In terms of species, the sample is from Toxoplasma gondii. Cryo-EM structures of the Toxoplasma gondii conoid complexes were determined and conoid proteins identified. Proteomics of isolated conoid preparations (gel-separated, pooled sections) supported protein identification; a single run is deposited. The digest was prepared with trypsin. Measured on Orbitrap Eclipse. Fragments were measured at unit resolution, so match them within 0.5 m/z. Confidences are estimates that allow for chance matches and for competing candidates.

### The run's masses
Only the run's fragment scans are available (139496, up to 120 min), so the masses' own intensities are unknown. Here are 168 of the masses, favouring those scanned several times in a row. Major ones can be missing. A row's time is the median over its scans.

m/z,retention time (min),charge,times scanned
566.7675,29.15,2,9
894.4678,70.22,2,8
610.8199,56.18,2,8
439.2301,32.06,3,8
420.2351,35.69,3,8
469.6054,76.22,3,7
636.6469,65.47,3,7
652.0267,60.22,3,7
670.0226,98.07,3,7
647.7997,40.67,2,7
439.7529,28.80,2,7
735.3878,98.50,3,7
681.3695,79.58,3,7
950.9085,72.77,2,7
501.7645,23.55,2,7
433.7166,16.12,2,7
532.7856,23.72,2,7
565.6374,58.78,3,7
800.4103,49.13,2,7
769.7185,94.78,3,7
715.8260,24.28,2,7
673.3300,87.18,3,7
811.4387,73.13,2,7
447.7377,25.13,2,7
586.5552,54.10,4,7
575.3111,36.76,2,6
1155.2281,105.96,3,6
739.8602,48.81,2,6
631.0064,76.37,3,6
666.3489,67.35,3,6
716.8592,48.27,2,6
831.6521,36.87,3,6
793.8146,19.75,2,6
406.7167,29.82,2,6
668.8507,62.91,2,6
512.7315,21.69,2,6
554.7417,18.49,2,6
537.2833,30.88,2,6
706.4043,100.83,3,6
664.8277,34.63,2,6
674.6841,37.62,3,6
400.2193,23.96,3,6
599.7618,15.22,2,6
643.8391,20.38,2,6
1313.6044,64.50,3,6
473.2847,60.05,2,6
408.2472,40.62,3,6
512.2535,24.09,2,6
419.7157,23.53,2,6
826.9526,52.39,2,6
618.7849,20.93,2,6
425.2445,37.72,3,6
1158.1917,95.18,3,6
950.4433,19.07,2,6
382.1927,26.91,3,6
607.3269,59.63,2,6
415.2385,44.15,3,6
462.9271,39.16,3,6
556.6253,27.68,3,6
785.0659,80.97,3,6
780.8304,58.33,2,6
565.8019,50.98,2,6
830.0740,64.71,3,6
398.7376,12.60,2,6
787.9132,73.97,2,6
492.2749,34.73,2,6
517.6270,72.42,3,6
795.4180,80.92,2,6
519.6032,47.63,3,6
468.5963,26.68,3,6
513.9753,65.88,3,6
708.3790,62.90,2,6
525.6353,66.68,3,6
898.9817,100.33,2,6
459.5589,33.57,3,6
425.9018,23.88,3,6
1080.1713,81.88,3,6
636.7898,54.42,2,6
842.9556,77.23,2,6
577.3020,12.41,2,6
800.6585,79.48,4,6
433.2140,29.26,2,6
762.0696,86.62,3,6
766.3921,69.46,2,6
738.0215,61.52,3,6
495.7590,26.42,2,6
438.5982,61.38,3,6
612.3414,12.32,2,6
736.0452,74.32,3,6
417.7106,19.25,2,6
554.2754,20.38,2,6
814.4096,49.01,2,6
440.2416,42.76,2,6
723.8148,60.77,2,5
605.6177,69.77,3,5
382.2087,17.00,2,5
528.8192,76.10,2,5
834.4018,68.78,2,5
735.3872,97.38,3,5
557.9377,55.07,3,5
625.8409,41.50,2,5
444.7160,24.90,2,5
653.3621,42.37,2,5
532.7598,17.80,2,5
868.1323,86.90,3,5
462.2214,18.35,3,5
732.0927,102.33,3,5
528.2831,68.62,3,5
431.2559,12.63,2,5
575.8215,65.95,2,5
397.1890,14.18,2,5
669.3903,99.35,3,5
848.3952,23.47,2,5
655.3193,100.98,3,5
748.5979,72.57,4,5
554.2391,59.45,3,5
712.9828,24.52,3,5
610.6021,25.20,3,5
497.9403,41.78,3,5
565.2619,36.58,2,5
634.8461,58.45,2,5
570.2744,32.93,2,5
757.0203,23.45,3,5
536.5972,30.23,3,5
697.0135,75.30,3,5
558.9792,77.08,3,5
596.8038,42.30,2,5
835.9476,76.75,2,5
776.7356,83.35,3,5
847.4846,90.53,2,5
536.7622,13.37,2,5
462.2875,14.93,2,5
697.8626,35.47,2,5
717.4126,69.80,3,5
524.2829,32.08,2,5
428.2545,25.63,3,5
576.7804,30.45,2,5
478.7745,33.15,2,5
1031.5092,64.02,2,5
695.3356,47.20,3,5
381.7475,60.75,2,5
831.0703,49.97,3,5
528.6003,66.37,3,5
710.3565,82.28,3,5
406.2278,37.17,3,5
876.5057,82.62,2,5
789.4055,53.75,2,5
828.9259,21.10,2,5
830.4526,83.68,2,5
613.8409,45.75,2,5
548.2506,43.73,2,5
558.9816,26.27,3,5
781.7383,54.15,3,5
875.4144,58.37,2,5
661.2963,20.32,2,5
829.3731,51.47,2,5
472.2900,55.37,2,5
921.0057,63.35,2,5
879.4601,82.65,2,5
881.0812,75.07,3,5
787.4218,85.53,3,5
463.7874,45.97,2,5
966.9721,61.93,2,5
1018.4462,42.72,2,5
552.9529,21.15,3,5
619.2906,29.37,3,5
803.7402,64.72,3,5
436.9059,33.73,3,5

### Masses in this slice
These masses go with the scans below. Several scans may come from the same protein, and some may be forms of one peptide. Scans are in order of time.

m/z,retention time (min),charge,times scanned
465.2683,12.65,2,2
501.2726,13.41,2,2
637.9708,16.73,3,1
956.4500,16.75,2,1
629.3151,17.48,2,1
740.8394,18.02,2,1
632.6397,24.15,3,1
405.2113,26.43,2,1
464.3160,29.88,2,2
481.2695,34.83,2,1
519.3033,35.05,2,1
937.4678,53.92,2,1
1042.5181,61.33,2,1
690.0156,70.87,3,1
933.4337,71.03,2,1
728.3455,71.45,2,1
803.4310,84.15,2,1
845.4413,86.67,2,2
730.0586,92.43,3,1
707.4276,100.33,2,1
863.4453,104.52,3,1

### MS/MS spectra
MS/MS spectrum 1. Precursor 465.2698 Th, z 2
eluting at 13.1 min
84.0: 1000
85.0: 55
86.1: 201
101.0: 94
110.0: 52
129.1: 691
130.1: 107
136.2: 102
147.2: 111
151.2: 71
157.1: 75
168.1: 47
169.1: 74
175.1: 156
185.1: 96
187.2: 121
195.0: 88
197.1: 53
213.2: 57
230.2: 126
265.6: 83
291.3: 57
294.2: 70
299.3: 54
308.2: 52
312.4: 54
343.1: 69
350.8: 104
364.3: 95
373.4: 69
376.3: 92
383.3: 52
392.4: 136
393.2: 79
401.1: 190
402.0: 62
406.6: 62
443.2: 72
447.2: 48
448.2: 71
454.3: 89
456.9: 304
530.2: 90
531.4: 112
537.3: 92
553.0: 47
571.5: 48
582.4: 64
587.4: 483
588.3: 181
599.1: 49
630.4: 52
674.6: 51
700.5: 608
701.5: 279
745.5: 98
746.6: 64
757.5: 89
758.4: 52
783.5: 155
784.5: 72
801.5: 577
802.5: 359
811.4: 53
Possible identities:
1. KTLGHAFR (0.99)
Labelled peaks:
84.0: 1000 (none)
85.0: 55 (none)
86.1: 201 (imm(L/I))
101.0: 94 (a1)
110.0: 52 (imm(H))
129.1: 691 (none)
130.1: 107 (none)
136.2: 102 (none)
147.2: 111 (none)
151.2: 71 (none)
157.1: 75 (y1-H2O)
168.1: 47 (none)
169.1: 74 (none)
175.1: 156 (y1)
185.1: 96 (none)
187.2: 121 (none)
195.0: 88 (none)
197.1: 53 (none)
213.2: 57 (b2-NH3)
230.2: 126 (b2)
265.6: 83 (none)
291.3: 57 (none)
294.2: 70 (y5++)
299.3: 54 (none)
308.2: 52 (none)
312.4: 54 (none)
343.1: 69 (none)
350.8: 104 (y6++)
364.3: 95 (none)
373.4: 69 (none)
376.3: 92 (y3-NH3)
383.3: 52 (b4-NH3)
392.4: 136 (y7-H2O++)
393.2: 79 (y3)
401.1: 190 (none)
402.0: 62 (none)
406.6: 62 (none)
443.2: 72 (none)
447.2: 48 (none)
448.2: 71 (none)
454.3: 89 (none)
456.9: 304 (none)
530.2: 90 (y4)
531.4: 112 (none)
537.3: 92 (b5)
553.0: 47 (none)
571.5: 48 (none)
582.4: 64 (none)
587.4: 483 (y5)
588.3: 181 (y5 13C)
599.1: 49 (none)
630.4: 52 (none)
674.6: 51 (none)
700.5: 608 (y6)
701.5: 279 (y6 13C)
745.5: 98 (none)
746.6: 64 (none)
757.5: 89 (none)
758.4: 52 (none)
783.5: 155 (y7-H2O)
784.5: 72 (none)
801.5: 577 (y7)
802.5: 359 (y7 13C)
811.4: 53 (none)

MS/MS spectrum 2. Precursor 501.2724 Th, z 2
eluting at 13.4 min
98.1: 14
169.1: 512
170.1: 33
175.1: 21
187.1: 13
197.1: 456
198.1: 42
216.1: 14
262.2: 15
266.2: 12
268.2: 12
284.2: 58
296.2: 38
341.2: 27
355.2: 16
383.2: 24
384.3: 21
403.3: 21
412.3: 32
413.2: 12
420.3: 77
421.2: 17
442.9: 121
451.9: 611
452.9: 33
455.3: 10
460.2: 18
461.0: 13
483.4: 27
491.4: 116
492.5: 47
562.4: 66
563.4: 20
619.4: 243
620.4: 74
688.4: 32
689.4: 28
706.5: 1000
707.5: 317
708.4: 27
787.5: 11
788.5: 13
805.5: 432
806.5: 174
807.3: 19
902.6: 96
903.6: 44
Possible identities:
1. VPVSGAAGTSR (0.99)
Labelled peaks:
98.1: 14 (none)
169.1: 512 (a2)
170.1: 33 (none)
175.1: 21 (y1)
187.1: 13 (none)
197.1: 456 (b2)
198.1: 42 (none)
216.1: 14 (none)
262.2: 15 (y2)
266.2: 12 (none)
268.2: 12 (a3)
284.2: 58 (none)
296.2: 38 (b3)
341.2: 27 (none)
355.2: 16 (none)
383.2: 24 (b4)
384.3: 21 (none)
403.3: 21 (none)
412.3: 32 (a5)
413.2: 12 (none)
420.3: 77 (y4)
421.2: 17 (y4 13C)
442.9: 121 (y10-H2O++)
451.9: 611 (y10++)
452.9: 33 (none)
455.3: 10 (none)
460.2: 18 (none)
461.0: 13 (none)
483.4: 27 (a6)
491.4: 116 (y5)
492.5: 47 (none)
562.4: 66 (y6)
563.4: 20 (y6 13C)
619.4: 243 (y7)
620.4: 74 (y7 13C)
688.4: 32 (y8-H2O)
689.4: 28 (none)
706.5: 1000 (y8)
707.5: 317 (y8 13C)
708.4: 27 (none)
787.5: 11 (none)
788.5: 13 (none)
805.5: 432 (y9)
806.5: 174 (y9 13C)
807.3: 19 (none)
902.6: 96 (y10)
903.6: 44 (y10 13C)

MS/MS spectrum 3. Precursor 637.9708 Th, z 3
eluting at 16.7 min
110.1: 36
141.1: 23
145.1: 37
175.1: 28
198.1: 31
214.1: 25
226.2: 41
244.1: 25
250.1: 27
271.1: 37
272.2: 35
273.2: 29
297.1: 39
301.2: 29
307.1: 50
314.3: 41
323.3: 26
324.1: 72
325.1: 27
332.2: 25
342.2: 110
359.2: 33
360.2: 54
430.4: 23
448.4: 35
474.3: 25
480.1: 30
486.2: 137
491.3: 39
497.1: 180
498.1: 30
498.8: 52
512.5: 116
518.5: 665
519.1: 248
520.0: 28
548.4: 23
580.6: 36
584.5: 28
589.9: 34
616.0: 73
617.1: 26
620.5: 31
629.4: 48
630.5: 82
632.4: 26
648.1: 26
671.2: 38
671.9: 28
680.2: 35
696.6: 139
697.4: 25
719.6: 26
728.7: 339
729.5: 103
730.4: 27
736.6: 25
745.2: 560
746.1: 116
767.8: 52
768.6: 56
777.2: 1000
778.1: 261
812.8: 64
Possible identities:
1. GSGSAPPQAGM[Oxidation]TSHSALSPR (0.99)
Labelled peaks:
110.1: 36 (imm(H))
141.1: 23 (none)
145.1: 37 (b2)
175.1: 28 (y1)
198.1: 31 (none)
214.1: 25 (none)
226.2: 41 (none)
244.1: 25 (none)
250.1: 27 (none)
271.1: 37 (none)
272.2: 35 (none)
273.2: 29 (none)
297.1: 39 (none)
301.2: 29 (none)
307.1: 50 (none)
314.3: 41 (none)
323.3: 26 (none)
324.1: 72 (none)
325.1: 27 (none)
332.2: 25 (none)
342.2: 110 (b5-H2O or y3-NH3)
359.2: 33 (y3)
360.2: 54 (b5)
430.4: 23 (none)
448.4: 35 (none)
474.3: 25 (none)
480.1: 30 (none)
486.2: 137 (y14+++)
491.3: 39 (none)
497.1: 180 (none)
498.1: 30 (none)
498.8: 52 (none)
512.5: 116 (y15-H2O+++)
518.5: 665 (y15+++)
519.1: 248 (none)
520.0: 28 (none)
548.4: 23 (none)
580.6: 36 (none)
584.5: 28 (none)
589.9: 34 (none)
616.0: 73 (y12++)
617.1: 26 (none)
620.5: 31 (none)
629.4: 48 (none)
630.5: 82 (y6)
632.4: 26 (none)
648.1: 26 (none)
671.2: 38 (none)
671.9: 28 (none)
680.2: 35 (none)
696.6: 139 (none)
697.4: 25 (none)
719.6: 26 (none)
728.7: 339 (y14++)
729.5: 103 (none)
730.4: 27 (none)
736.6: 25 (none)
745.2: 560 (none)
746.1: 116 (none)
767.8: 52 (none)
768.6: 56 (none)
777.2: 1000 (y15++)
778.1: 261 (none)
812.8: 64 (none)

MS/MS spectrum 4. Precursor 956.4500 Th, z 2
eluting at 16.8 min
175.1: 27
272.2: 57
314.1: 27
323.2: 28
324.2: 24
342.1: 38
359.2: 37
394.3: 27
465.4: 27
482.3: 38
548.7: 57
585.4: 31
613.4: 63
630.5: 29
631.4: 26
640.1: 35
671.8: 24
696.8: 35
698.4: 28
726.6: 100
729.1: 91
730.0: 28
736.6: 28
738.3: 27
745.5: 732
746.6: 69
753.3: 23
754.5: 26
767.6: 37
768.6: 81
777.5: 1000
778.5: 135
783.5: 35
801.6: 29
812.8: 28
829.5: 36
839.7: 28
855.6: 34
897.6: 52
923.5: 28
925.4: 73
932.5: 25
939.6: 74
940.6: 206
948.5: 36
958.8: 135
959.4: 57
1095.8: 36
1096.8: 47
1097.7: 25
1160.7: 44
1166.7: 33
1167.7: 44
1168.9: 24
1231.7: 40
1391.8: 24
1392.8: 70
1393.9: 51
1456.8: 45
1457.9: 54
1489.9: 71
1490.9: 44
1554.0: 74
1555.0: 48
Possible identities:
1. GSGSAPPQAGM[Oxidation]TSHSALSPR (0.50)
2. SRSMSTVSQDSDISASPR at M+1 (0.05)
Labelled peaks under the best match:
175.1: 27 (y1)
272.2: 57 (y2)
314.1: 27 (none)
323.2: 28 (none)
324.2: 24 (none)
342.1: 38 (none)
359.2: 37 (y3)
394.3: 27 (none)
465.4: 27 (none)
482.3: 38 (none)
548.7: 57 (none)
585.4: 31 (none)
613.4: 63 (y6-NH3)
630.5: 29 (y6)
631.4: 26 (none)
640.1: 35 (none)
671.8: 24 (none)
696.8: 35 (none)
698.4: 28 (none)
726.6: 100 (none)
729.1: 91 (none)
730.0: 28 (none)
736.6: 28 (none)
738.3: 27 (none)
745.5: 732 (none)
746.6: 69 (none)
753.3: 23 (b9)
754.5: 26 (none)
767.6: 37 (y7)
768.6: 81 (none)
777.5: 1000 (none)
778.5: 135 (none)
783.5: 35 (none)
801.6: 29 (none)
812.8: 28 (none)
829.5: 36 (none)
839.7: 28 (none)
855.6: 34 (none)
897.6: 52 (none)
923.5: 28 (none)
925.4: 73 (none)
932.5: 25 (none)
939.6: 74 (none)
940.6: 206 (b11-NH3)
948.5: 36 (none)
958.8: 135 (none)
959.4: 57 (none)
1095.8: 36 (none)
1096.8: 47 (none)
1097.7: 25 (none)
1160.7: 44 (none)
1166.7: 33 (none)
1167.7: 44 (none)
1168.9: 24 (none)
1231.7: 40 (none)
1391.8: 24 (none)
1392.8: 70 (none)
1393.9: 51 (none)
1456.8: 45 (none)
1457.9: 54 (none)
1489.9: 71 (none)
1490.9: 44 (none)
1554.0: 74 (none)
1555.0: 48 (none)

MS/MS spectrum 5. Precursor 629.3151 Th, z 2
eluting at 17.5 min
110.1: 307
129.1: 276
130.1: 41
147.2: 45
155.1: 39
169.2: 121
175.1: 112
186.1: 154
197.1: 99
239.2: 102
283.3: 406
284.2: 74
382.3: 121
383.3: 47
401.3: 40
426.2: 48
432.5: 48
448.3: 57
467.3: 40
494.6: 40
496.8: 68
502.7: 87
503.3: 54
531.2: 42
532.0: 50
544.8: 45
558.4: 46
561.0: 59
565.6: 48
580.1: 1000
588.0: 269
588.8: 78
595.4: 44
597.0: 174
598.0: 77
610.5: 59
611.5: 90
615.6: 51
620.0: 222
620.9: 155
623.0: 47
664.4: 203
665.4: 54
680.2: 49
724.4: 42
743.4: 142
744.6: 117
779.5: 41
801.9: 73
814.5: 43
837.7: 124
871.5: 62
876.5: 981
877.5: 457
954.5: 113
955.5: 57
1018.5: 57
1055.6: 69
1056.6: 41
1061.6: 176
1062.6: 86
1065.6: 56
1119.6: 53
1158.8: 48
Possible identities:
1. VPGKPDSEWSR (0.99)
Labelled peaks:
110.1: 307 (none)
129.1: 276 (none)
130.1: 41 (none)
147.2: 45 (none)
155.1: 39 (none)
169.2: 121 (a2)
175.1: 112 (y1)
186.1: 154 (none)
197.1: 99 (b2)
239.2: 102 (none)
283.3: 406 (none)
284.2: 74 (none)
382.3: 121 (b4)
383.3: 47 (none)
401.3: 40 (none)
426.2: 48 (none)
432.5: 48 (none)
448.3: 57 (y3)
467.3: 40 (none)
494.6: 40 (none)
496.8: 68 (none)
502.7: 87 (y8++)
503.3: 54 (none)
531.2: 42 (none)
532.0: 50 (none)
544.8: 45 (none)
558.4: 46 (none)
561.0: 59 (none)
565.6: 48 (none)
580.1: 1000 (y10++)
588.0: 269 (none)
588.8: 78 (none)
595.4: 44 (none)
597.0: 174 (none)
598.0: 77 (none)
610.5: 59 (none)
611.5: 90 (none)
615.6: 51 (none)
620.0: 222 (none)
620.9: 155 (none)
623.0: 47 (none)
664.4: 203 (y5 or b7-NH3)
665.4: 54 (none)
680.2: 49 (none)
724.4: 42 (none)
743.4: 142 (none)
744.6: 117 (none)
779.5: 41 (y6)
801.9: 73 (none)
814.5: 43 (none)
837.7: 124 (none)
871.5: 62 (none)
876.5: 981 (y7)
877.5: 457 (y7 13C)
954.5: 113 (none)
955.5: 57 (none)
1018.5: 57 (none)
1055.6: 69 (a10)
1056.6: 41 (none)
1061.6: 176 (y9)
1062.6: 86 (y9 13C)
1065.6: 56 (b10-H2O)
1119.6: 53 (none)
1158.8: 48 (y10)

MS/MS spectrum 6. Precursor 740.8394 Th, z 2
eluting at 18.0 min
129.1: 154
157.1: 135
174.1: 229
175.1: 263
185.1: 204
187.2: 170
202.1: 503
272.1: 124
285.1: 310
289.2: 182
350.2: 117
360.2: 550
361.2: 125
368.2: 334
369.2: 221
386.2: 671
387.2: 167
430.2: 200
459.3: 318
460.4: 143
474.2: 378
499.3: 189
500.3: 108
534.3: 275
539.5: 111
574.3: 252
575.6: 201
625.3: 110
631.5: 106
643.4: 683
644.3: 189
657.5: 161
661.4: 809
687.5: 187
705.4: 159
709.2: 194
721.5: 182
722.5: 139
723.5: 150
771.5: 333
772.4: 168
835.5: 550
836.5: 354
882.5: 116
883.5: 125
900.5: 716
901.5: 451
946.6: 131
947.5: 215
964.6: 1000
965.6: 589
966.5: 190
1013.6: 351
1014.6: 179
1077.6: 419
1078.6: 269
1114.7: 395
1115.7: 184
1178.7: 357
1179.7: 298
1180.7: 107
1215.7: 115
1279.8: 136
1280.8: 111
Possible identities:
1. NSTTIENM[Oxidation]DVANR (0.99)
Labelled peaks:
129.1: 154 (none)
157.1: 135 (y1-H2O)
174.1: 229 (a2)
175.1: 263 (y1)
185.1: 204 (b2-NH3)
187.2: 170 (none)
202.1: 503 (b2)
272.1: 124 (y2-NH3)
285.1: 310 (b3-H2O)
289.2: 182 (y2)
350.2: 117 (none)
360.2: 550 (y3)
361.2: 125 (none)
368.2: 334 (none)
369.2: 221 (none)
386.2: 671 (b4-H2O)
387.2: 167 (none)
430.2: 200 (none)
459.3: 318 (y4)
460.4: 143 (none)
474.2: 378 (none)
499.3: 189 (b5-H2O)
500.3: 108 (none)
534.3: 275 (none)
539.5: 111 (y9++)
574.3: 252 (y5)
575.6: 201 (none)
625.3: 110 (none)
631.5: 106 (none)
643.4: 683 (none)
644.3: 189 (none)
657.5: 161 (none)
661.4: 809 (none)
687.5: 187 (none)
705.4: 159 (none)
709.2: 194 (none)
721.5: 182 (y6)
722.5: 139 (none)
723.5: 150 (none)
771.5: 333 (none)
772.4: 168 (none)
835.5: 550 (y7)
836.5: 354 (y7 13C)
882.5: 116 (none)
883.5: 125 (none)
900.5: 716 (none)
901.5: 451 (none)
946.6: 131 (none)
947.5: 215 (none)
964.6: 1000 (y8)
965.6: 589 (y8 13C)
966.5: 190 (none)
1013.6: 351 (none)
1014.6: 179 (none)
1077.6: 419 (y9)
1078.6: 269 (y9 13C)
1114.7: 395 (none)
1115.7: 184 (none)
1178.7: 357 (y10)
1179.7: 298 (y10 13C)
1180.7: 107 (none)
1215.7: 115 (none)
1279.8: 136 (y11)
1280.8: 111 (y11 13C)

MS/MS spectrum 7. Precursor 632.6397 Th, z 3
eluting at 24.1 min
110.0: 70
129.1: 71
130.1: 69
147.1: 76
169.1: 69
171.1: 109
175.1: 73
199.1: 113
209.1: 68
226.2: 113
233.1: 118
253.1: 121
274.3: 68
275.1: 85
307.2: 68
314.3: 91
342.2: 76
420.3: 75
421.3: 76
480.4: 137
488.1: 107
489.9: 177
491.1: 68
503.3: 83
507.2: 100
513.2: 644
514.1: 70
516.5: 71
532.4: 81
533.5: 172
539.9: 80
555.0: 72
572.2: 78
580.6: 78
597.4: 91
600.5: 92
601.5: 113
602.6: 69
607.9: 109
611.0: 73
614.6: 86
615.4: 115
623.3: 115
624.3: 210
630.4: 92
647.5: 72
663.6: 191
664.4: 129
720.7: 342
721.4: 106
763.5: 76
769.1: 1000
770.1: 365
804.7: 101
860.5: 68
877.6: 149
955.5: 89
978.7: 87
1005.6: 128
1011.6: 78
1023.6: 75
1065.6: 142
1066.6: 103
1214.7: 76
Compared with scan 3, the neutral mass is about 15.99 Da lighter. Shared peaks include scan 3's y1 and y6. Shifted by that mass, divided by the ion's charge: scan 3's y12++ to 607.9, y14++ to 720.7, y15++ to 769.1.
Possible identities:
1. GSGSAPPQAGMTSHSALSPR (0.90)
Labelled peaks:
110.0: 70 (imm(H))
129.1: 71 (none)
130.1: 69 (none)
147.1: 76 (none)
169.1: 69 (none)
171.1: 109 (none)
175.1: 73 (y1)
199.1: 113 (none)
209.1: 68 (none)
226.2: 113 (none)
233.1: 118 (none)
253.1: 121 (none)
274.3: 68 (none)
275.1: 85 (none)
307.2: 68 (none)
314.3: 91 (none)
342.2: 76 (none)
420.3: 75 (none)
421.3: 76 (none)
480.4: 137 (none)
488.1: 107 (none)
489.9: 177 (none)
491.1: 68 (none)
503.3: 83 (none)
507.2: 100 (none)
513.2: 644 (y15+++ or b12-H2O++)
514.1: 70 (none)
516.5: 71 (none)
532.4: 81 (none)
533.5: 172 (none)
539.9: 80 (none)
555.0: 72 (none)
572.2: 78 (y11++)
580.6: 78 (none)
597.4: 91 (none)
600.5: 92 (none)
601.5: 113 (none)
602.6: 69 (none)
607.9: 109 (y12++)
611.0: 73 (none)
614.6: 86 (none)
615.4: 115 (none)
623.3: 115 (none)
624.3: 210 (none)
630.4: 92 (y6)
647.5: 72 (none)
663.6: 191 (none)
664.4: 129 (none)
720.7: 342 (y14++)
721.4: 106 (none)
763.5: 76 (none)
769.1: 1000 (y15++)
770.1: 365 (none)
804.7: 101 (y16++)
860.5: 68 (none)
877.6: 149 (none)
955.5: 89 (y9)
978.7: 87 (none)
1005.6: 128 (none)
1011.6: 78 (none)
1023.6: 75 (none)
1065.6: 142 (none)
1066.6: 103 (none)
1214.7: 76 (y12)

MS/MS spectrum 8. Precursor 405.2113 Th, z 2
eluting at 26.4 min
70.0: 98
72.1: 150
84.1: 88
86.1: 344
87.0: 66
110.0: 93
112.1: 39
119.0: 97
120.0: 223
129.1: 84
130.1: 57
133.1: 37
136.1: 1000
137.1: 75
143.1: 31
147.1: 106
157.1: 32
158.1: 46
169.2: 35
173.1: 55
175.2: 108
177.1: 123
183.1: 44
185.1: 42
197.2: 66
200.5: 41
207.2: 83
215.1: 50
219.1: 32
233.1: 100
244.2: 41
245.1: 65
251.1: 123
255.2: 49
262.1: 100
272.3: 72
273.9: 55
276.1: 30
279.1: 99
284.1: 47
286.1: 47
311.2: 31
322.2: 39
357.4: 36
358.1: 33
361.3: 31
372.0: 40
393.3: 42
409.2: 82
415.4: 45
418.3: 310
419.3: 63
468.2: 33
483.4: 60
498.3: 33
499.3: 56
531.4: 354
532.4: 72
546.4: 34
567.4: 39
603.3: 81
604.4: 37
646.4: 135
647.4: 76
Possible identities:
1. YDLGVSR (0.99)
Labelled peaks:
70.0: 98 (none)
72.1: 150 (imm(V))
84.1: 88 (none)
86.1: 344 (imm(L/I))
87.0: 66 (none)
110.0: 93 (none)
112.1: 39 (none)
119.0: 97 (none)
120.0: 223 (none)
129.1: 84 (none)
130.1: 57 (none)
133.1: 37 (none)
136.1: 1000 (none)
137.1: 75 (none)
143.1: 31 (none)
147.1: 106 (none)
157.1: 32 (y1-H2O)
158.1: 46 (y1-NH3)
169.2: 35 (none)
173.1: 55 (none)
175.2: 108 (y1)
177.1: 123 (none)
183.1: 44 (none)
185.1: 42 (none)
197.2: 66 (none)
200.5: 41 (none)
207.2: 83 (none)
215.1: 50 (none)
219.1: 32 (none)
233.1: 100 (none)
244.2: 41 (y2-H2O)
245.1: 65 (y2-NH3)
251.1: 123 (a2)
255.2: 49 (none)
262.1: 100 (y2)
272.3: 72 (none)
273.9: 55 (none)
276.1: 30 (none)
279.1: 99 (b2)
284.1: 47 (none)
286.1: 47 (none)
311.2: 31 (none)
322.2: 39 (none)
357.4: 36 (none)
358.1: 33 (none)
361.3: 31 (y3)
372.0: 40 (none)
393.3: 42 (none)
409.2: 82 (none)
415.4: 45 (none)
418.3: 310 (y4)
419.3: 63 (y4 13C)
468.2: 33 (none)
483.4: 60 (none)
498.3: 33 (none)
499.3: 56 (none)
531.4: 354 (y5)
532.4: 72 (y5 13C)
546.4: 34 (none)
567.4: 39 (none)
603.3: 81 (none)
604.4: 37 (none)
646.4: 135 (y6)
647.4: 76 (none)

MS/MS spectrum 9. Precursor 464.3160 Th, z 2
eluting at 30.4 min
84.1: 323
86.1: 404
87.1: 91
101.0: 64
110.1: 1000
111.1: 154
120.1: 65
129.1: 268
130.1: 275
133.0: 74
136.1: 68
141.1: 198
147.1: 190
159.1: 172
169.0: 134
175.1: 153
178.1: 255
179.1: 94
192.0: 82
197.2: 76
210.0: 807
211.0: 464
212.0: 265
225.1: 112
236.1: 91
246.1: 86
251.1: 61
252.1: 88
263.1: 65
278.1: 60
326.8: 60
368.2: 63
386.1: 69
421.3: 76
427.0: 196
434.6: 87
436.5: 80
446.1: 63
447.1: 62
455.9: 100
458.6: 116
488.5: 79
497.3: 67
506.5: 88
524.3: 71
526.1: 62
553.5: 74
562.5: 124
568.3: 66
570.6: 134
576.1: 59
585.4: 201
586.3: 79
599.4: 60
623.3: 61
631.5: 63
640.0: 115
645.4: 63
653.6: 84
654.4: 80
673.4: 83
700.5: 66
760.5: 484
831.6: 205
Possible identities: no peptide assigned

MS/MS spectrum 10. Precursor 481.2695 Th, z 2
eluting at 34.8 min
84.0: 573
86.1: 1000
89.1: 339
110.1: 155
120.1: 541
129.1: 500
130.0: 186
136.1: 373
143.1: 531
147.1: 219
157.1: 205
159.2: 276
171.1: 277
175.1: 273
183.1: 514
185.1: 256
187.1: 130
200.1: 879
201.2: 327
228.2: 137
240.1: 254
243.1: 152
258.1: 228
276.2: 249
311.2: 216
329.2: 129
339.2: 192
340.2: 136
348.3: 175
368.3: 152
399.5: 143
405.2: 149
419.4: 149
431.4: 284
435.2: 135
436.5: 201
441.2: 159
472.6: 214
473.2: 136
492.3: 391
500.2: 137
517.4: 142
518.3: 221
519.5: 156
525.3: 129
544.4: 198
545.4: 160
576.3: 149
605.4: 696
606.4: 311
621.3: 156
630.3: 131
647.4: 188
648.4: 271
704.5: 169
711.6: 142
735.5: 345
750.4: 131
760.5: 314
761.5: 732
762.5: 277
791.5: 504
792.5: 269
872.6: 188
Possible identities:
1. GLSVLSETR (0.99)
Labelled peaks:
84.0: 573 (none)
86.1: 1000 (imm(L/I))
89.1: 339 (none)
110.1: 155 (none)
120.1: 541 (none)
129.1: 500 (none)
130.0: 186 (none)
136.1: 373 (none)
143.1: 531 (a2)
147.1: 219 (none)
157.1: 205 (y1-H2O)
159.2: 276 (none)
171.1: 277 (b2)
175.1: 273 (y1)
183.1: 514 (none)
185.1: 256 (none)
187.1: 130 (none)
200.1: 879 (none)
201.2: 327 (none)
228.2: 137 (none)
240.1: 254 (b3-H2O)
243.1: 152 (none)
258.1: 228 (b3)
276.2: 249 (y2)
311.2: 216 (none)
329.2: 129 (none)
339.2: 192 (b4-H2O)
340.2: 136 (none)
348.3: 175 (none)
368.3: 152 (none)
399.5: 143 (none)
405.2: 149 (y3)
419.4: 149 (none)
431.4: 284 (none)
435.2: 135 (none)
436.5: 201 (none)
441.2: 159 (none)
472.6: 214 (p-H2O++)
473.2: 136 (none)
492.3: 391 (y4)
500.2: 137 (none)
517.4: 142 (none)
518.3: 221 (none)
519.5: 156 (none)
525.3: 129 (none)
544.4: 198 (none)
545.4: 160 (none)
576.3: 149 (none)
605.4: 696 (y5)
606.4: 311 (y5 13C)
621.3: 156 (none)
630.3: 131 (none)
647.4: 188 (none)
648.4: 271 (none)
704.5: 169 (y6)
711.6: 142 (none)
735.5: 345 (none)
750.4: 131 (none)
760.5: 314 (none)
761.5: 732 (none)
762.5: 277 (none)
791.5: 504 (y7)
792.5: 269 (y7 13C)
872.6: 188 (none)

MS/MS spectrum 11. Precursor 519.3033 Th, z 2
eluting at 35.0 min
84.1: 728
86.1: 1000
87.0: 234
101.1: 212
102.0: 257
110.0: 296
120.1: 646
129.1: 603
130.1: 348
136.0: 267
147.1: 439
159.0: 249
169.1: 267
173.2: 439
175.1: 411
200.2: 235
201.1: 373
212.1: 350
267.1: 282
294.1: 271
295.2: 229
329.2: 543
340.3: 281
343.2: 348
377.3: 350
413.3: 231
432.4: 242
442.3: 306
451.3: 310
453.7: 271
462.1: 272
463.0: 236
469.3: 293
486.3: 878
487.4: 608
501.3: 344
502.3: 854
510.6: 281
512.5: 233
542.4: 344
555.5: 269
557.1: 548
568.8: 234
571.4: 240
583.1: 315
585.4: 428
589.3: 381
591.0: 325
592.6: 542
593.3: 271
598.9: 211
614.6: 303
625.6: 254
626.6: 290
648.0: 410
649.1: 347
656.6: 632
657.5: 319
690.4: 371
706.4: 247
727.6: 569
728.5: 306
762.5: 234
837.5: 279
Possible identities:
1. NPVAAVPLEK (0.99)
Labelled peaks:
84.1: 728 (none)
86.1: 1000 (imm(L/I))
87.0: 234 (none)
101.1: 212 (none)
102.0: 257 (none)
110.0: 296 (none)
120.1: 646 (none)
129.1: 603 (y1-H2O)
130.1: 348 (none)
136.0: 267 (none)
147.1: 439 (y1)
159.0: 249 (none)
169.1: 267 (none)
173.2: 439 (none)
175.1: 411 (none)
200.2: 235 (none)
201.1: 373 (none)
212.1: 350 (b2)
267.1: 282 (none)
294.1: 271 (b3-NH3)
295.2: 229 (none)
329.2: 543 (none)
340.3: 281 (none)
343.2: 348 (none)
377.3: 350 (none)
413.3: 231 (none)
432.4: 242 (none)
442.3: 306 (none)
451.3: 310 (none)
453.7: 271 (none)
462.1: 272 (none)
463.0: 236 (none)
469.3: 293 (y4-NH3)
486.3: 878 (y4)
487.4: 608 (none)
501.3: 344 (none)
502.3: 854 (none)
510.6: 281 (p-H2O++)
512.5: 233 (none)
542.4: 344 (none)
555.5: 269 (none)
557.1: 548 (none)
568.8: 234 (none)
571.4: 240 (none)
583.1: 315 (none)
585.4: 428 (y5)
589.3: 381 (none)
591.0: 325 (none)
592.6: 542 (none)
593.3: 271 (none)
598.9: 211 (none)
614.6: 303 (none)
625.6: 254 (none)
626.6: 290 (none)
648.0: 410 (none)
649.1: 347 (none)
656.6: 632 (y6)
657.5: 319 (y6 13C)
690.4: 371 (none)
706.4: 247 (none)
727.6: 569 (y7)
728.5: 306 (y7 13C)
762.5: 234 (b8)
837.5: 279 (none)

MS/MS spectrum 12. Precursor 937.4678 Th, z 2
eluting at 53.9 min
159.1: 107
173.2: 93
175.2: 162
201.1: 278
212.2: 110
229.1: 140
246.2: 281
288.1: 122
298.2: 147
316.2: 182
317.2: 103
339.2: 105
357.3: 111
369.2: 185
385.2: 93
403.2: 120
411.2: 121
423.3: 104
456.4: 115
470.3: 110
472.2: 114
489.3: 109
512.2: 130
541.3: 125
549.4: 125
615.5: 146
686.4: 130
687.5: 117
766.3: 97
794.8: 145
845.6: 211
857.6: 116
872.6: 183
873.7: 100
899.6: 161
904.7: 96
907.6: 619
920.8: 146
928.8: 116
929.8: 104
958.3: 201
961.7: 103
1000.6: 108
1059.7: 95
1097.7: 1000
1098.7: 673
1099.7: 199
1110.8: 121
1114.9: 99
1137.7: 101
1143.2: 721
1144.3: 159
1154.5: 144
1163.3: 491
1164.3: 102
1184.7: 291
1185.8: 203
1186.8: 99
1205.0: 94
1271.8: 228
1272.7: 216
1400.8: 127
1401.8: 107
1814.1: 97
Possible identities:
1. SLDSAESSPGASVAGQLAAR (0.99)
Labelled peaks:
159.1: 107 (none)
173.2: 93 (a2)
175.2: 162 (y1)
201.1: 278 (b2)
212.2: 110 (none)
229.1: 140 (none)
246.2: 281 (y2)
288.1: 122 (a3)
298.2: 147 (b3-H2O)
316.2: 182 (b3)
317.2: 103 (none)
339.2: 105 (none)
357.3: 111 (none)
369.2: 185 (none)
385.2: 93 (b4-H2O)
403.2: 120 (b4)
411.2: 121 (none)
423.3: 104 (none)
456.4: 115 (b5-H2O)
470.3: 110 (none)
472.2: 114 (none)
489.3: 109 (none)
512.2: 130 (none)
541.3: 125 (none)
549.4: 125 (y12++)
615.5: 146 (y6)
686.4: 130 (y7)
687.5: 117 (none)
766.3: 97 (none)
794.8: 145 (none)
845.6: 211 (none)
857.6: 116 (none)
872.6: 183 (y9)
873.7: 100 (y9 13C)
899.6: 161 (none)
904.7: 96 (none)
907.6: 619 (none)
920.8: 146 (none)
928.8: 116 (p-H2O++)
929.8: 104 (none)
958.3: 201 (none)
961.7: 103 (none)
1000.6: 108 (y11)
1059.7: 95 (none)
1097.7: 1000 (y12)
1098.7: 673 (y12 13C)
1099.7: 199 (none)
1110.8: 121 (none)
1114.9: 99 (none)
1137.7: 101 (none)
1143.2: 721 (none)
1144.3: 159 (none)
1154.5: 144 (none)
1163.3: 491 (none)
1164.3: 102 (none)
1184.7: 291 (y13)
1185.8: 203 (y13 13C)
1186.8: 99 (none)
1205.0: 94 (none)
1271.8: 228 (y14)
1272.7: 216 (y14 13C)
1400.8: 127 (y15)
1401.8: 107 (y15 13C)
1814.1: 97 (none)

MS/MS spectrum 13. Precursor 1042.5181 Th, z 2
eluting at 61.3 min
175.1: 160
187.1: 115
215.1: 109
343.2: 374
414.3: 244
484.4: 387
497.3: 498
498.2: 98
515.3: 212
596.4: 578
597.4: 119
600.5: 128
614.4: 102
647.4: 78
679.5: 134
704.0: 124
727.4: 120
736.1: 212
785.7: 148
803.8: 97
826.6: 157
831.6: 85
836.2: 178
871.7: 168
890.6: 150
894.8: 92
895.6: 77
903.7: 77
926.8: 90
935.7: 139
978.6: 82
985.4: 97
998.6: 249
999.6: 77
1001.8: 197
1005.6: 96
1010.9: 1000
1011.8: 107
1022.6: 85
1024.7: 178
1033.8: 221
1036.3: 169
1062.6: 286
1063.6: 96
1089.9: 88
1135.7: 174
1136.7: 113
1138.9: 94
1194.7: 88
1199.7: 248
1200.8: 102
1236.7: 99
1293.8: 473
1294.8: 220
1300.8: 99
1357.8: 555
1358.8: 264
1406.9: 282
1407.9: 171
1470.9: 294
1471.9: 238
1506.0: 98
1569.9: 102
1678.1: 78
Possible identities:
1. DVQATVIGTHGDC[Carbamidomethyl]M[Oxidation]VPLVR (0.99)
Labelled peaks:
175.1: 160 (y1)
187.1: 115 (a2)
215.1: 109 (b2)
343.2: 374 (b3)
414.3: 244 (b4)
484.4: 387 (y4)
497.3: 498 (b5-H2O)
498.2: 98 (b5-H2O 13C)
515.3: 212 (b5)
596.4: 578 (b6-H2O)
597.4: 119 (none)
600.5: 128 (y10++)
614.4: 102 (b6)
647.4: 78 (none)
679.5: 134 (y12++)
704.0: 124 (none)
727.4: 120 (b7)
736.1: 212 (y13++)
785.7: 148 (y14++)
803.8: 97 (none)
826.6: 157 (none)
831.6: 85 (none)
836.2: 178 (y15++)
871.7: 168 (y16++)
890.6: 150 (y7)
894.8: 92 (none)
895.6: 77 (none)
903.7: 77 (none)
926.8: 90 (none)
935.7: 139 (y17++)
978.6: 82 (none)
985.4: 97 (y18++)
998.6: 249 (none)
999.6: 77 (none)
1001.8: 197 (none)
1005.6: 96 (y8)
1010.9: 1000 (none)
1011.8: 107 (none)
1022.6: 85 (b10)
1024.7: 178 (none)
1033.8: 221 (p-H2O++)
1036.3: 169 (none)
1062.6: 286 (y9)
1063.6: 96 (y9 13C)
1089.9: 88 (none)
1135.7: 174 (none)
1136.7: 113 (none)
1138.9: 94 (none)
1194.7: 88 (b12)
1199.7: 248 (y10)
1200.8: 102 (y10 13C)
1236.7: 99 (none)
1293.8: 473 (none)
1294.8: 220 (none)
1300.8: 99 (y11)
1357.8: 555 (y12)
1358.8: 264 (y12 13C)
1406.9: 282 (none)
1407.9: 171 (none)
1470.9: 294 (y13)
1471.9: 238 (y13 13C)
1506.0: 98 (none)
1569.9: 102 (y14)
1678.1: 78 (none)

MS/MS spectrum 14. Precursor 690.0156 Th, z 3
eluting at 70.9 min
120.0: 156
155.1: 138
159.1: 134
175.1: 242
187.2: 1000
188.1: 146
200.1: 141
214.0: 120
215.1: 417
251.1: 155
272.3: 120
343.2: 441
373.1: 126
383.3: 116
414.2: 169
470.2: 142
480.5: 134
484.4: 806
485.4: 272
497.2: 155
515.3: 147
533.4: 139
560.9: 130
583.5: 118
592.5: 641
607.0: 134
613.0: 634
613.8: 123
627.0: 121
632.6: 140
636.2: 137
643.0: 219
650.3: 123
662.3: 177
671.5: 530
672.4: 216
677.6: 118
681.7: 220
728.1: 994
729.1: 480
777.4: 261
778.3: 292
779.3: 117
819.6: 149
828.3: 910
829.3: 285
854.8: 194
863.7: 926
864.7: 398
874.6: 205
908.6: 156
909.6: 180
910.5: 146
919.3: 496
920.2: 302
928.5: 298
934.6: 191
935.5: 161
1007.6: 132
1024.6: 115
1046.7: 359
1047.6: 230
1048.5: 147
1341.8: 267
Compared with scan 13, this peptide measures about 16.00 Da lighter. Recurring here: scan 13's b2, b3, b4, b5, y1 and y4. Moved by the same mass, divided by the ion's charge: that scan's y7 to 874.6, y9 to 1046.7, y10++ to 592.5, y12 to 1341.8, y12++ to 671.5.
Possible identities:
1. DVQATVIGTHGDC[Carbamidomethyl]MVPLVR (0.99)
Labelled peaks:
120.0: 156 (none)
155.1: 138 (none)
159.1: 134 (none)
175.1: 242 (y1)
187.2: 1000 (a2)
188.1: 146 (none)
200.1: 141 (none)
214.0: 120 (none)
215.1: 417 (b2)
251.1: 155 (none)
272.3: 120 (none)
343.2: 441 (b3)
373.1: 126 (none)
383.3: 116 (none)
414.2: 169 (b4)
470.2: 142 (none)
480.5: 134 (none)
484.4: 806 (y4)
485.4: 272 (y4 13C)
497.2: 155 (b5-H2O)
515.3: 147 (b5)
533.4: 139 (none)
560.9: 130 (none)
583.5: 118 (y5)
592.5: 641 (y10++)
607.0: 134 (none)
613.0: 634 (none)
613.8: 123 (none)
627.0: 121 (none)
632.6: 140 (none)
636.2: 137 (none)
643.0: 219 (y11++)
650.3: 123 (none)
662.3: 177 (y12-H2O++)
671.5: 530 (y12++)
672.4: 216 (none)
677.6: 118 (none)
681.7: 220 (none)
728.1: 994 (y13++)
729.1: 480 (none)
777.4: 261 (y14++)
778.3: 292 (none)
779.3: 117 (none)
819.6: 149 (none)
828.3: 910 (y15++)
829.3: 285 (none)
854.8: 194 (none)
863.7: 926 (y16++)
864.7: 398 (none)
874.6: 205 (y7)
908.6: 156 (none)
909.6: 180 (none)
910.5: 146 (none)
919.3: 496 (none)
920.2: 302 (none)
928.5: 298 (none)
934.6: 191 (none)
935.5: 161 (none)
1007.6: 132 (none)
1024.6: 115 (none)
1046.7: 359 (y9)
1047.6: 230 (y9 13C)
1048.5: 147 (none)
1341.8: 267 (y12)

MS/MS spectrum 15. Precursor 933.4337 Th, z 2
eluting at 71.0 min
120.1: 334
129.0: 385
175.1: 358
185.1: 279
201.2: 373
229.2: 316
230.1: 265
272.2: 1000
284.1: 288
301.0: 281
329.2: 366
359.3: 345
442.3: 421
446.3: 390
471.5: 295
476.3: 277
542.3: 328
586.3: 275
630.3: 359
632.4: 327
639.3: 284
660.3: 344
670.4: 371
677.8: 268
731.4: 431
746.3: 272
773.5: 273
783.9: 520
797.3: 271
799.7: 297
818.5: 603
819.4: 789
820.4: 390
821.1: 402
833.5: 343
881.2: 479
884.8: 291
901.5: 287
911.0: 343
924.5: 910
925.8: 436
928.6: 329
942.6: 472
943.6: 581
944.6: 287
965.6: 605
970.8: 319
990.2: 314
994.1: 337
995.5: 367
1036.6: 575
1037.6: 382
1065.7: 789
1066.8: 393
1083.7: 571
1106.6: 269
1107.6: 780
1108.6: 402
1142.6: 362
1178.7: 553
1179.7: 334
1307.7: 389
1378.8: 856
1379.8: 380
Possible identities:
1. GEDSVAEAAAFADSVSPSR (0.99)
Labelled peaks:
120.1: 334 (imm(F))
129.0: 385 (none)
175.1: 358 (y1)
185.1: 279 (none)
201.2: 373 (none)
229.2: 316 (none)
230.1: 265 (none)
272.2: 1000 (none)
284.1: 288 (b3-H2O)
301.0: 281 (none)
329.2: 366 (none)
359.3: 345 (y3)
442.3: 421 (none)
446.3: 390 (y4)
471.5: 295 (none)
476.3: 277 (none)
542.3: 328 (none)
586.3: 275 (none)
630.3: 359 (none)
632.4: 327 (y6)
639.3: 284 (none)
660.3: 344 (none)
670.4: 371 (b7-H2O)
677.8: 268 (none)
731.4: 431 (a8)
746.3: 272 (none)
773.5: 273 (none)
783.9: 520 (none)
797.3: 271 (none)
799.7: 297 (none)
818.5: 603 (y8)
819.4: 789 (none)
820.4: 390 (none)
821.1: 402 (none)
833.5: 343 (none)
881.2: 479 (none)
884.8: 291 (none)
901.5: 287 (b10)
911.0: 343 (none)
924.5: 910 (p-H2O++)
925.8: 436 (none)
928.6: 329 (none)
942.6: 472 (none)
943.6: 581 (none)
944.6: 287 (none)
965.6: 605 (y9)
970.8: 319 (none)
990.2: 314 (none)
994.1: 337 (none)
995.5: 367 (none)
1036.6: 575 (y10)
1037.6: 382 (y10 13C)
1065.7: 789 (none)
1066.8: 393 (none)
1083.7: 571 (none)
1106.6: 269 (none)
1107.6: 780 (y11)
1108.6: 402 (y11 13C)
1142.6: 362 (none)
1178.7: 553 (y12)
1179.7: 334 (y12 13C)
1307.7: 389 (y13)
1378.8: 856 (y14)
1379.8: 380 (y14 13C)

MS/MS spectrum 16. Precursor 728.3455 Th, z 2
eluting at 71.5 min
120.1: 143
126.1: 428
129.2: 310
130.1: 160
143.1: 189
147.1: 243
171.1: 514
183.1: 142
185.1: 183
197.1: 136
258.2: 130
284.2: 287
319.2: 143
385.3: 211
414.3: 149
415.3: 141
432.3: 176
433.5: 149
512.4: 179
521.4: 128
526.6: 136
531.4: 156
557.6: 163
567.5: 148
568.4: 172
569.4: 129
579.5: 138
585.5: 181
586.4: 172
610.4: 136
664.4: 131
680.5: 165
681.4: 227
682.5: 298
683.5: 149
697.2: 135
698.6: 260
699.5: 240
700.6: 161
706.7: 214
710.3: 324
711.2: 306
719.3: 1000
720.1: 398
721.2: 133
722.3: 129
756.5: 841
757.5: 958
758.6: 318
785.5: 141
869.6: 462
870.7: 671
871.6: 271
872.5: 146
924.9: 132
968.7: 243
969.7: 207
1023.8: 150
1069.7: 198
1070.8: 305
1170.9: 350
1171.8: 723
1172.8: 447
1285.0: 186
Possible identities:
1. ESSEQRQEPTHK (0.25)
Labelled peaks:
120.1: 143 (none)
126.1: 428 (none)
129.2: 310 (y1-H2O)
130.1: 160 (none)
143.1: 189 (none)
147.1: 243 (y1)
171.1: 514 (none)
183.1: 142 (none)
185.1: 183 (none)
197.1: 136 (none)
258.2: 130 (none)
284.2: 287 (y2)
319.2: 143 (none)
385.3: 211 (y3)
414.3: 149 (none)
415.3: 141 (none)
432.3: 176 (none)
433.5: 149 (none)
512.4: 179 (y8++)
521.4: 128 (none)
526.6: 136 (none)
531.4: 156 (none)
557.6: 163 (none)
567.5: 148 (none)
568.4: 172 (none)
569.4: 129 (none)
579.5: 138 (none)
585.5: 181 (none)
586.4: 172 (none)
610.4: 136 (none)
664.4: 131 (none)
680.5: 165 (none)
681.4: 227 (none)
682.5: 298 (none)
683.5: 149 (none)
697.2: 135 (none)
698.6: 260 (none)
699.5: 240 (none)
700.6: 161 (none)
706.7: 214 (none)
710.3: 324 (none)
711.2: 306 (none)
719.3: 1000 (p-H2O++)
720.1: 398 (none)
721.2: 133 (none)
722.3: 129 (none)
756.5: 841 (none)
757.5: 958 (none)
758.6: 318 (none)
785.5: 141 (none)
869.6: 462 (none)
870.7: 671 (none)
871.6: 271 (none)
872.5: 146 (none)
924.9: 132 (none)
968.7: 243 (none)
969.7: 207 (none)
1023.8: 150 (y8)
1069.7: 198 (none)
1070.8: 305 (none)
1170.9: 350 (none)
1171.8: 723 (none)
1172.8: 447 (none)
1285.0: 186 (none)

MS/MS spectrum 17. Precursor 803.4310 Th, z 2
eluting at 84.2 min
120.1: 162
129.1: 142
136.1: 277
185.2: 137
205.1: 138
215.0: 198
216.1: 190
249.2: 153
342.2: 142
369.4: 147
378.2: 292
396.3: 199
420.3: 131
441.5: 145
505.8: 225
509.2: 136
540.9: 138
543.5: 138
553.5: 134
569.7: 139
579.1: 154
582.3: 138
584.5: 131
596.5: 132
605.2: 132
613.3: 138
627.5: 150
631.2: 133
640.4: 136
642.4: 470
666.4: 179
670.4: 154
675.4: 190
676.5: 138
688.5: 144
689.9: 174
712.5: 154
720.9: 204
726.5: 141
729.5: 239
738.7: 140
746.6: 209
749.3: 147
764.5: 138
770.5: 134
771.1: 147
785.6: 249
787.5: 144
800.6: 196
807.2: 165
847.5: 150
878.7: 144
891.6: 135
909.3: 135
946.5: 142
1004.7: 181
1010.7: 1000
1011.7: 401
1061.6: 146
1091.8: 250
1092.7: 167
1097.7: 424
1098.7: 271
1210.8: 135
Possible identities:
1. MTYLSPIASPLLDGK (0.99)
Labelled peaks:
120.1: 162 (none)
129.1: 142 (y1-H2O)
136.1: 277 (imm(Y))
185.2: 137 (none)
205.1: 138 (a2)
215.0: 198 (none)
216.1: 190 (none)
249.2: 153 (none)
342.2: 142 (none)
369.4: 147 (none)
378.2: 292 (b3-H2O)
396.3: 199 (b3)
420.3: 131 (none)
441.5: 145 (none)
505.8: 225 (none)
509.2: 136 (b4)
540.9: 138 (none)
543.5: 138 (none)
553.5: 134 (none)
569.7: 139 (none)
579.1: 154 (none)
582.3: 138 (none)
584.5: 131 (none)
596.5: 132 (none)
605.2: 132 (none)
613.3: 138 (none)
627.5: 150 (none)
631.2: 133 (none)
640.4: 136 (none)
642.4: 470 (y6)
666.4: 179 (none)
670.4: 154 (none)
675.4: 190 (b6-H2O)
676.5: 138 (none)
688.5: 144 (none)
689.9: 174 (none)
712.5: 154 (y7-NH3)
720.9: 204 (none)
726.5: 141 (none)
729.5: 239 (y7)
738.7: 140 (none)
746.6: 209 (none)
749.3: 147 (none)
764.5: 138 (none)
770.5: 134 (none)
771.1: 147 (none)
785.6: 249 (none)
787.5: 144 (none)
800.6: 196 (y8)
807.2: 165 (none)
847.5: 150 (none)
878.7: 144 (none)
891.6: 135 (none)
909.3: 135 (none)
946.5: 142 (b9-H2O)
1004.7: 181 (none)
1010.7: 1000 (y10)
1011.7: 401 (y10 13C)
1061.6: 146 (b10)
1091.8: 250 (none)
1092.7: 167 (none)
1097.7: 424 (y11)
1098.7: 271 (y11 13C)
1210.8: 135 (y12)

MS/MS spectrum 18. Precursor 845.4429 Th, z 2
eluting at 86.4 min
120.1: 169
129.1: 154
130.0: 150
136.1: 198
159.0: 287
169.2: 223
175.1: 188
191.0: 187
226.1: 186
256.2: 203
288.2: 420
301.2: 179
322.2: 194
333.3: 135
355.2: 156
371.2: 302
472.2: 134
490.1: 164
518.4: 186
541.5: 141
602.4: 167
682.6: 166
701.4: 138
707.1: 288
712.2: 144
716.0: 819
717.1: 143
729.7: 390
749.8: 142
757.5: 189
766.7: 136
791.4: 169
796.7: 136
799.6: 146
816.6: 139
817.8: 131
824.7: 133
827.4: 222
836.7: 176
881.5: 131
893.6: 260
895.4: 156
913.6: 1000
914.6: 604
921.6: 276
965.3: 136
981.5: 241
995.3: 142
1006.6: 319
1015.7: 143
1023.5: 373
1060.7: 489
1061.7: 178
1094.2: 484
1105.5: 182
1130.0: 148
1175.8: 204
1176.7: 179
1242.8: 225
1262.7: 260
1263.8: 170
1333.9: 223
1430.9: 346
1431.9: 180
Possible identities:
1. SATPASDFPTLNSLLR (0.99)
Labelled peaks:
120.1: 169 (imm(F))
129.1: 154 (none)
130.0: 150 (none)
136.1: 198 (none)
159.0: 287 (b2)
169.2: 223 (none)
175.1: 188 (y1)
191.0: 187 (none)
226.1: 186 (none)
256.2: 203 (none)
288.2: 420 (y2)
301.2: 179 (none)
322.2: 194 (none)
333.3: 135 (none)
355.2: 156 (none)
371.2: 302 (none)
472.2: 134 (none)
490.1: 164 (none)
518.4: 186 (none)
541.5: 141 (none)
602.4: 167 (y5 or a7)
682.6: 166 (none)
701.4: 138 (none)
707.1: 288 (none)
712.2: 144 (none)
716.0: 819 (y13++)
717.1: 143 (none)
729.7: 390 (none)
749.8: 142 (none)
757.5: 189 (none)
766.7: 136 (y14++)
791.4: 169 (none)
796.7: 136 (none)
799.6: 146 (y7-NH3)
816.6: 139 (y7)
817.8: 131 (none)
824.7: 133 (none)
827.4: 222 (none)
836.7: 176 (p-H2O++)
881.5: 131 (none)
893.6: 260 (none)
895.4: 156 (none)
913.6: 1000 (y8)
914.6: 604 (y8 13C)
921.6: 276 (none)
965.3: 136 (none)
981.5: 241 (none)
995.3: 142 (none)
1006.6: 319 (none)
1015.7: 143 (none)
1023.5: 373 (none)
1060.7: 489 (y9)
1061.7: 178 (y9 13C)
1094.2: 484 (none)
1105.5: 182 (none)
1130.0: 148 (none)
1175.8: 204 (y10)
1176.7: 179 (y10 13C)
1242.8: 225 (none)
1262.7: 260 (y11)
1263.8: 170 (y11 13C)
1333.9: 223 (y12)
1430.9: 346 (y13)
1431.9: 180 (y13 13C)

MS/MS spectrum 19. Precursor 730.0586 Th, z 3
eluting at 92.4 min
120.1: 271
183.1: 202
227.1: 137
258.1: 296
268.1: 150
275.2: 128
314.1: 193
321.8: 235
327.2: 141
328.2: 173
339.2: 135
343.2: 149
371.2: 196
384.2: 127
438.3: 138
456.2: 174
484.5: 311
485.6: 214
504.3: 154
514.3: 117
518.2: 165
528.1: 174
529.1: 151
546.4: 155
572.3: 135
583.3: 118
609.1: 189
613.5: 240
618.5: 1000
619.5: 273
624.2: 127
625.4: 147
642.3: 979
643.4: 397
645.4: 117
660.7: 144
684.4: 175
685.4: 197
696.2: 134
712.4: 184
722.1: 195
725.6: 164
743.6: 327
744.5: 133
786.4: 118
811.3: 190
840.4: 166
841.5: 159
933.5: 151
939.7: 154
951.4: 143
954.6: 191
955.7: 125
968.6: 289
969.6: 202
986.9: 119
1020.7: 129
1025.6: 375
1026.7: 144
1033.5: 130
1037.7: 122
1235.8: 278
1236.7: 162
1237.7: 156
Possible identities:
1. AADLLEAVGLPLGPQTPPGSER (0.99)
Labelled peaks:
120.1: 271 (none)
183.1: 202 (none)
227.1: 137 (none)
258.1: 296 (b3)
268.1: 150 (none)
275.2: 128 (none)
314.1: 193 (none)
321.8: 235 (y6++)
327.2: 141 (none)
328.2: 173 (none)
339.2: 135 (none)
343.2: 149 (none)
371.2: 196 (b4)
384.2: 127 (none)
438.3: 138 (none)
456.2: 174 (none)
484.5: 311 (b5)
485.6: 214 (none)
504.3: 154 (none)
514.3: 117 (none)
518.2: 165 (none)
528.1: 174 (none)
529.1: 151 (none)
546.4: 155 (none)
572.3: 135 (none)
583.3: 118 (none)
609.1: 189 (none)
613.5: 240 (b6)
618.5: 1000 (y12++)
619.5: 273 (none)
624.2: 127 (none)
625.4: 147 (y6-NH3)
642.3: 979 (y6)
643.4: 397 (y6 13C)
645.4: 117 (none)
660.7: 144 (none)
684.4: 175 (b7)
685.4: 197 (none)
696.2: 134 (none)
712.4: 184 (none)
722.1: 195 (none)
725.6: 164 (none)
743.6: 327 (y7)
744.5: 133 (y7 13C)
786.4: 118 (none)
811.3: 190 (none)
840.4: 166 (b9)
841.5: 159 (none)
933.5: 151 (none)
939.7: 154 (none)
951.4: 143 (none)
954.6: 191 (none)
955.7: 125 (none)
968.6: 289 (y9)
969.6: 202 (y9 13C)
986.9: 119 (none)
1020.7: 129 (none)
1025.6: 375 (y10)
1026.7: 144 (y10 13C)
1033.5: 130 (none)
1037.7: 122 (none)
1235.8: 278 (y12)
1236.7: 162 (y12 13C)
1237.7: 156 (none)

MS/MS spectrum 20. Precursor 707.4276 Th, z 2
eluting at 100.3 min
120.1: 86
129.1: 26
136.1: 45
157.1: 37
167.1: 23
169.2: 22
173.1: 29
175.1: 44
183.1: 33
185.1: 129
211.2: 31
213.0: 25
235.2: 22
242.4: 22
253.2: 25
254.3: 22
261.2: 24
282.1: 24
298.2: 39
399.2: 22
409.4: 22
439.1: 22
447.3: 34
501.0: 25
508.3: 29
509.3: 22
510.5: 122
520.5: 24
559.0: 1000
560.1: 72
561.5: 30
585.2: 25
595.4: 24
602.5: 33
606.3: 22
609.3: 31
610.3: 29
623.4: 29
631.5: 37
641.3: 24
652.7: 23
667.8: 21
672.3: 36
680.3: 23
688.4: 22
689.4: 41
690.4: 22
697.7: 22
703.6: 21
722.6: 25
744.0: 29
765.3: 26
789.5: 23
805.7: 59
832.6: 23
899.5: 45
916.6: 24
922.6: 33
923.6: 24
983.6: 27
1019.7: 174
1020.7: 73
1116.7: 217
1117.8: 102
Possible identities:
1. LALPPSLLSYLAR (0.99)
Labelled peaks:
120.1: 86 (none)
129.1: 26 (none)
136.1: 45 (imm(Y))
157.1: 37 (none)
167.1: 23 (b2-H2O)
169.2: 22 (none)
173.1: 29 (none)
175.1: 44 (y1)
183.1: 33 (none)
185.1: 129 (b2)
211.2: 31 (none)
213.0: 25 (none)
235.2: 22 (none)
242.4: 22 (none)
253.2: 25 (none)
254.3: 22 (none)
261.2: 24 (none)
282.1: 24 (none)
298.2: 39 (b3)
399.2: 22 (none)
409.4: 22 (none)
439.1: 22 (none)
447.3: 34 (none)
501.0: 25 (none)
508.3: 29 (none)
509.3: 22 (none)
510.5: 122 (y9++)
520.5: 24 (none)
559.0: 1000 (y10++)
560.1: 72 (none)
561.5: 30 (b6-H2O)
585.2: 25 (none)
595.4: 24 (none)
602.5: 33 (none)
606.3: 22 (none)
609.3: 31 (y5)
610.3: 29 (none)
623.4: 29 (none)
631.5: 37 (none)
641.3: 24 (none)
652.7: 23 (none)
667.8: 21 (none)
672.3: 36 (none)
680.3: 23 (none)
688.4: 22 (none)
689.4: 41 (none)
690.4: 22 (none)
697.7: 22 (none)
703.6: 21 (none)
722.6: 25 (y6)
744.0: 29 (none)
765.3: 26 (none)
789.5: 23 (none)
805.7: 59 (b8)
832.6: 23 (none)
899.5: 45 (none)
916.6: 24 (none)
922.6: 33 (y8)
923.6: 24 (y8 13C)
983.6: 27 (none)
1019.7: 174 (y9)
1020.7: 73 (y9 13C)
1116.7: 217 (y10)
1117.8: 102 (y10 13C)

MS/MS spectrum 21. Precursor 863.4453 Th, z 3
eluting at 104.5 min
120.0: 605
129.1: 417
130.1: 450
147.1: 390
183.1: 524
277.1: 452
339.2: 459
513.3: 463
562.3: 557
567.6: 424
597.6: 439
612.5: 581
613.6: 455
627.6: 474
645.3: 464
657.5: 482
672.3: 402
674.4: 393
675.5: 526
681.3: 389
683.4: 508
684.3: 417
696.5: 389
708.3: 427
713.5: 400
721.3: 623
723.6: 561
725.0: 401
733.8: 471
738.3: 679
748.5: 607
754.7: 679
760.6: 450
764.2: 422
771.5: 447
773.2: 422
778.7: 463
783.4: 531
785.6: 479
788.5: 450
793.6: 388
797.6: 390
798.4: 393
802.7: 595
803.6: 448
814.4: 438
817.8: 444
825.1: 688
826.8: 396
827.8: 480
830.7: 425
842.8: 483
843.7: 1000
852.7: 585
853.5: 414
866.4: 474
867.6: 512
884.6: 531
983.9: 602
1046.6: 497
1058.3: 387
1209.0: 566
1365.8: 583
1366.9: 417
Possible identities: unknown

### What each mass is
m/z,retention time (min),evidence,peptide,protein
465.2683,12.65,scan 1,KTLGHAFR,"60S ribosomal protein L7a, putative (A0A125YHF9)"
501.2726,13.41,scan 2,VPVSGAAGTSR,Palmitoyltransferase (A0A125YWM0)
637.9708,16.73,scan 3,GSGSAPPQAGM[Oxidation]TSHSALSPR,Palmitoyltransferase (A0A125YWM0)
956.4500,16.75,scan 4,GSGSAPPQAGM[Oxidation]TSHSALSPR (only a guess),"Palmitoyltransferase (A0A125YWM0), if the peptide is right"
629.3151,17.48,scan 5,VPGKPDSEWSR,LDH1
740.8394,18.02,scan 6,NSTTIENM[Oxidation]DVANR,Palmitoyltransferase (A0A125YWM0)
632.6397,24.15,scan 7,GSGSAPPQAGMTSHSALSPR,Palmitoyltransferase (A0A125YWM0)
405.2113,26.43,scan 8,YDLGVSR,Palmitoyltransferase (A0A125YWM0)
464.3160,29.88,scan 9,unknown,-
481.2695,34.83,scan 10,GLSVLSETR,Uncharacterized protein (S8EU38)
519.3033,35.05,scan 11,NPVAAVPLEK,Uncharacterized protein (S8F059)
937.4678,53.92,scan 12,SLDSAESSPGASVAGQLAAR,Uncharacterized protein (S8EU38)
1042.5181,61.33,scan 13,DVQATVIGTHGDC[Carbamidomethyl]M[Oxidation]VPLVR,LDH1
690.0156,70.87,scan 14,DVQATVIGTHGDC[Carbamidomethyl]MVPLVR,LDH1
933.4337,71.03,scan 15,GEDSVAEAAAFADSVSPSR,Uncharacterized protein (S8EU38)
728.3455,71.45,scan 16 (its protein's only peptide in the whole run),ESSEQRQEPTHK (only a guess),"Uncharacterized protein (A0A125YQY9), if the peptide is right (rests on one peptide)"
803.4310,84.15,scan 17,MTYLSPIASPLLDGK,"60S ribosomal protein L7a, putative (A0A125YHF9)"
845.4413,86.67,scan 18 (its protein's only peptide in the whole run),SATPASDFPTLNSLLR,Protein phosphatase 2C domain-containing protein (S8FDW9) (rests on one peptide)
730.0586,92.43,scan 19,AADLLEAVGLPLGPQTPPGSER,Uncharacterized protein (S8EU38)
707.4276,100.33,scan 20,LALPPSLLSYLAR,Uncharacterized protein (S8EU38)
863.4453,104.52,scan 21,unknown,-

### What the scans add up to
- Scans 1 and 17: 2 peptides of 60S ribosomal protein L7a, putative (TGME49_313560, A0A125YHF9). These scans cover residues 13-27 and 120-127 of its 173 residues.
- Scans 2, 3, 6, 7 and 8: 4 peptides of Palmitoyltransferase (TGME49_278850, A0A125YWM0). These scans cover residues 37-56, 70-80, 296-308 and 313-319 of its 361 residues. Scan 4 may belong here too.
- Scans 5, 13 and 14: 2 peptides of L-lactate dehydrogenase (LDH1, A0A125YWC9). These scans cover residues 91-101 and 179-197 of its 329 residues.
- Scans 10, 12, 15, 19 and 20: 5 peptides of Uncharacterized protein (TGME49_313770, S8EU38). These scans cover residues 284-296, 745-753, 921-940, 1163-1181 and 1388-1409 of its 1480 residues.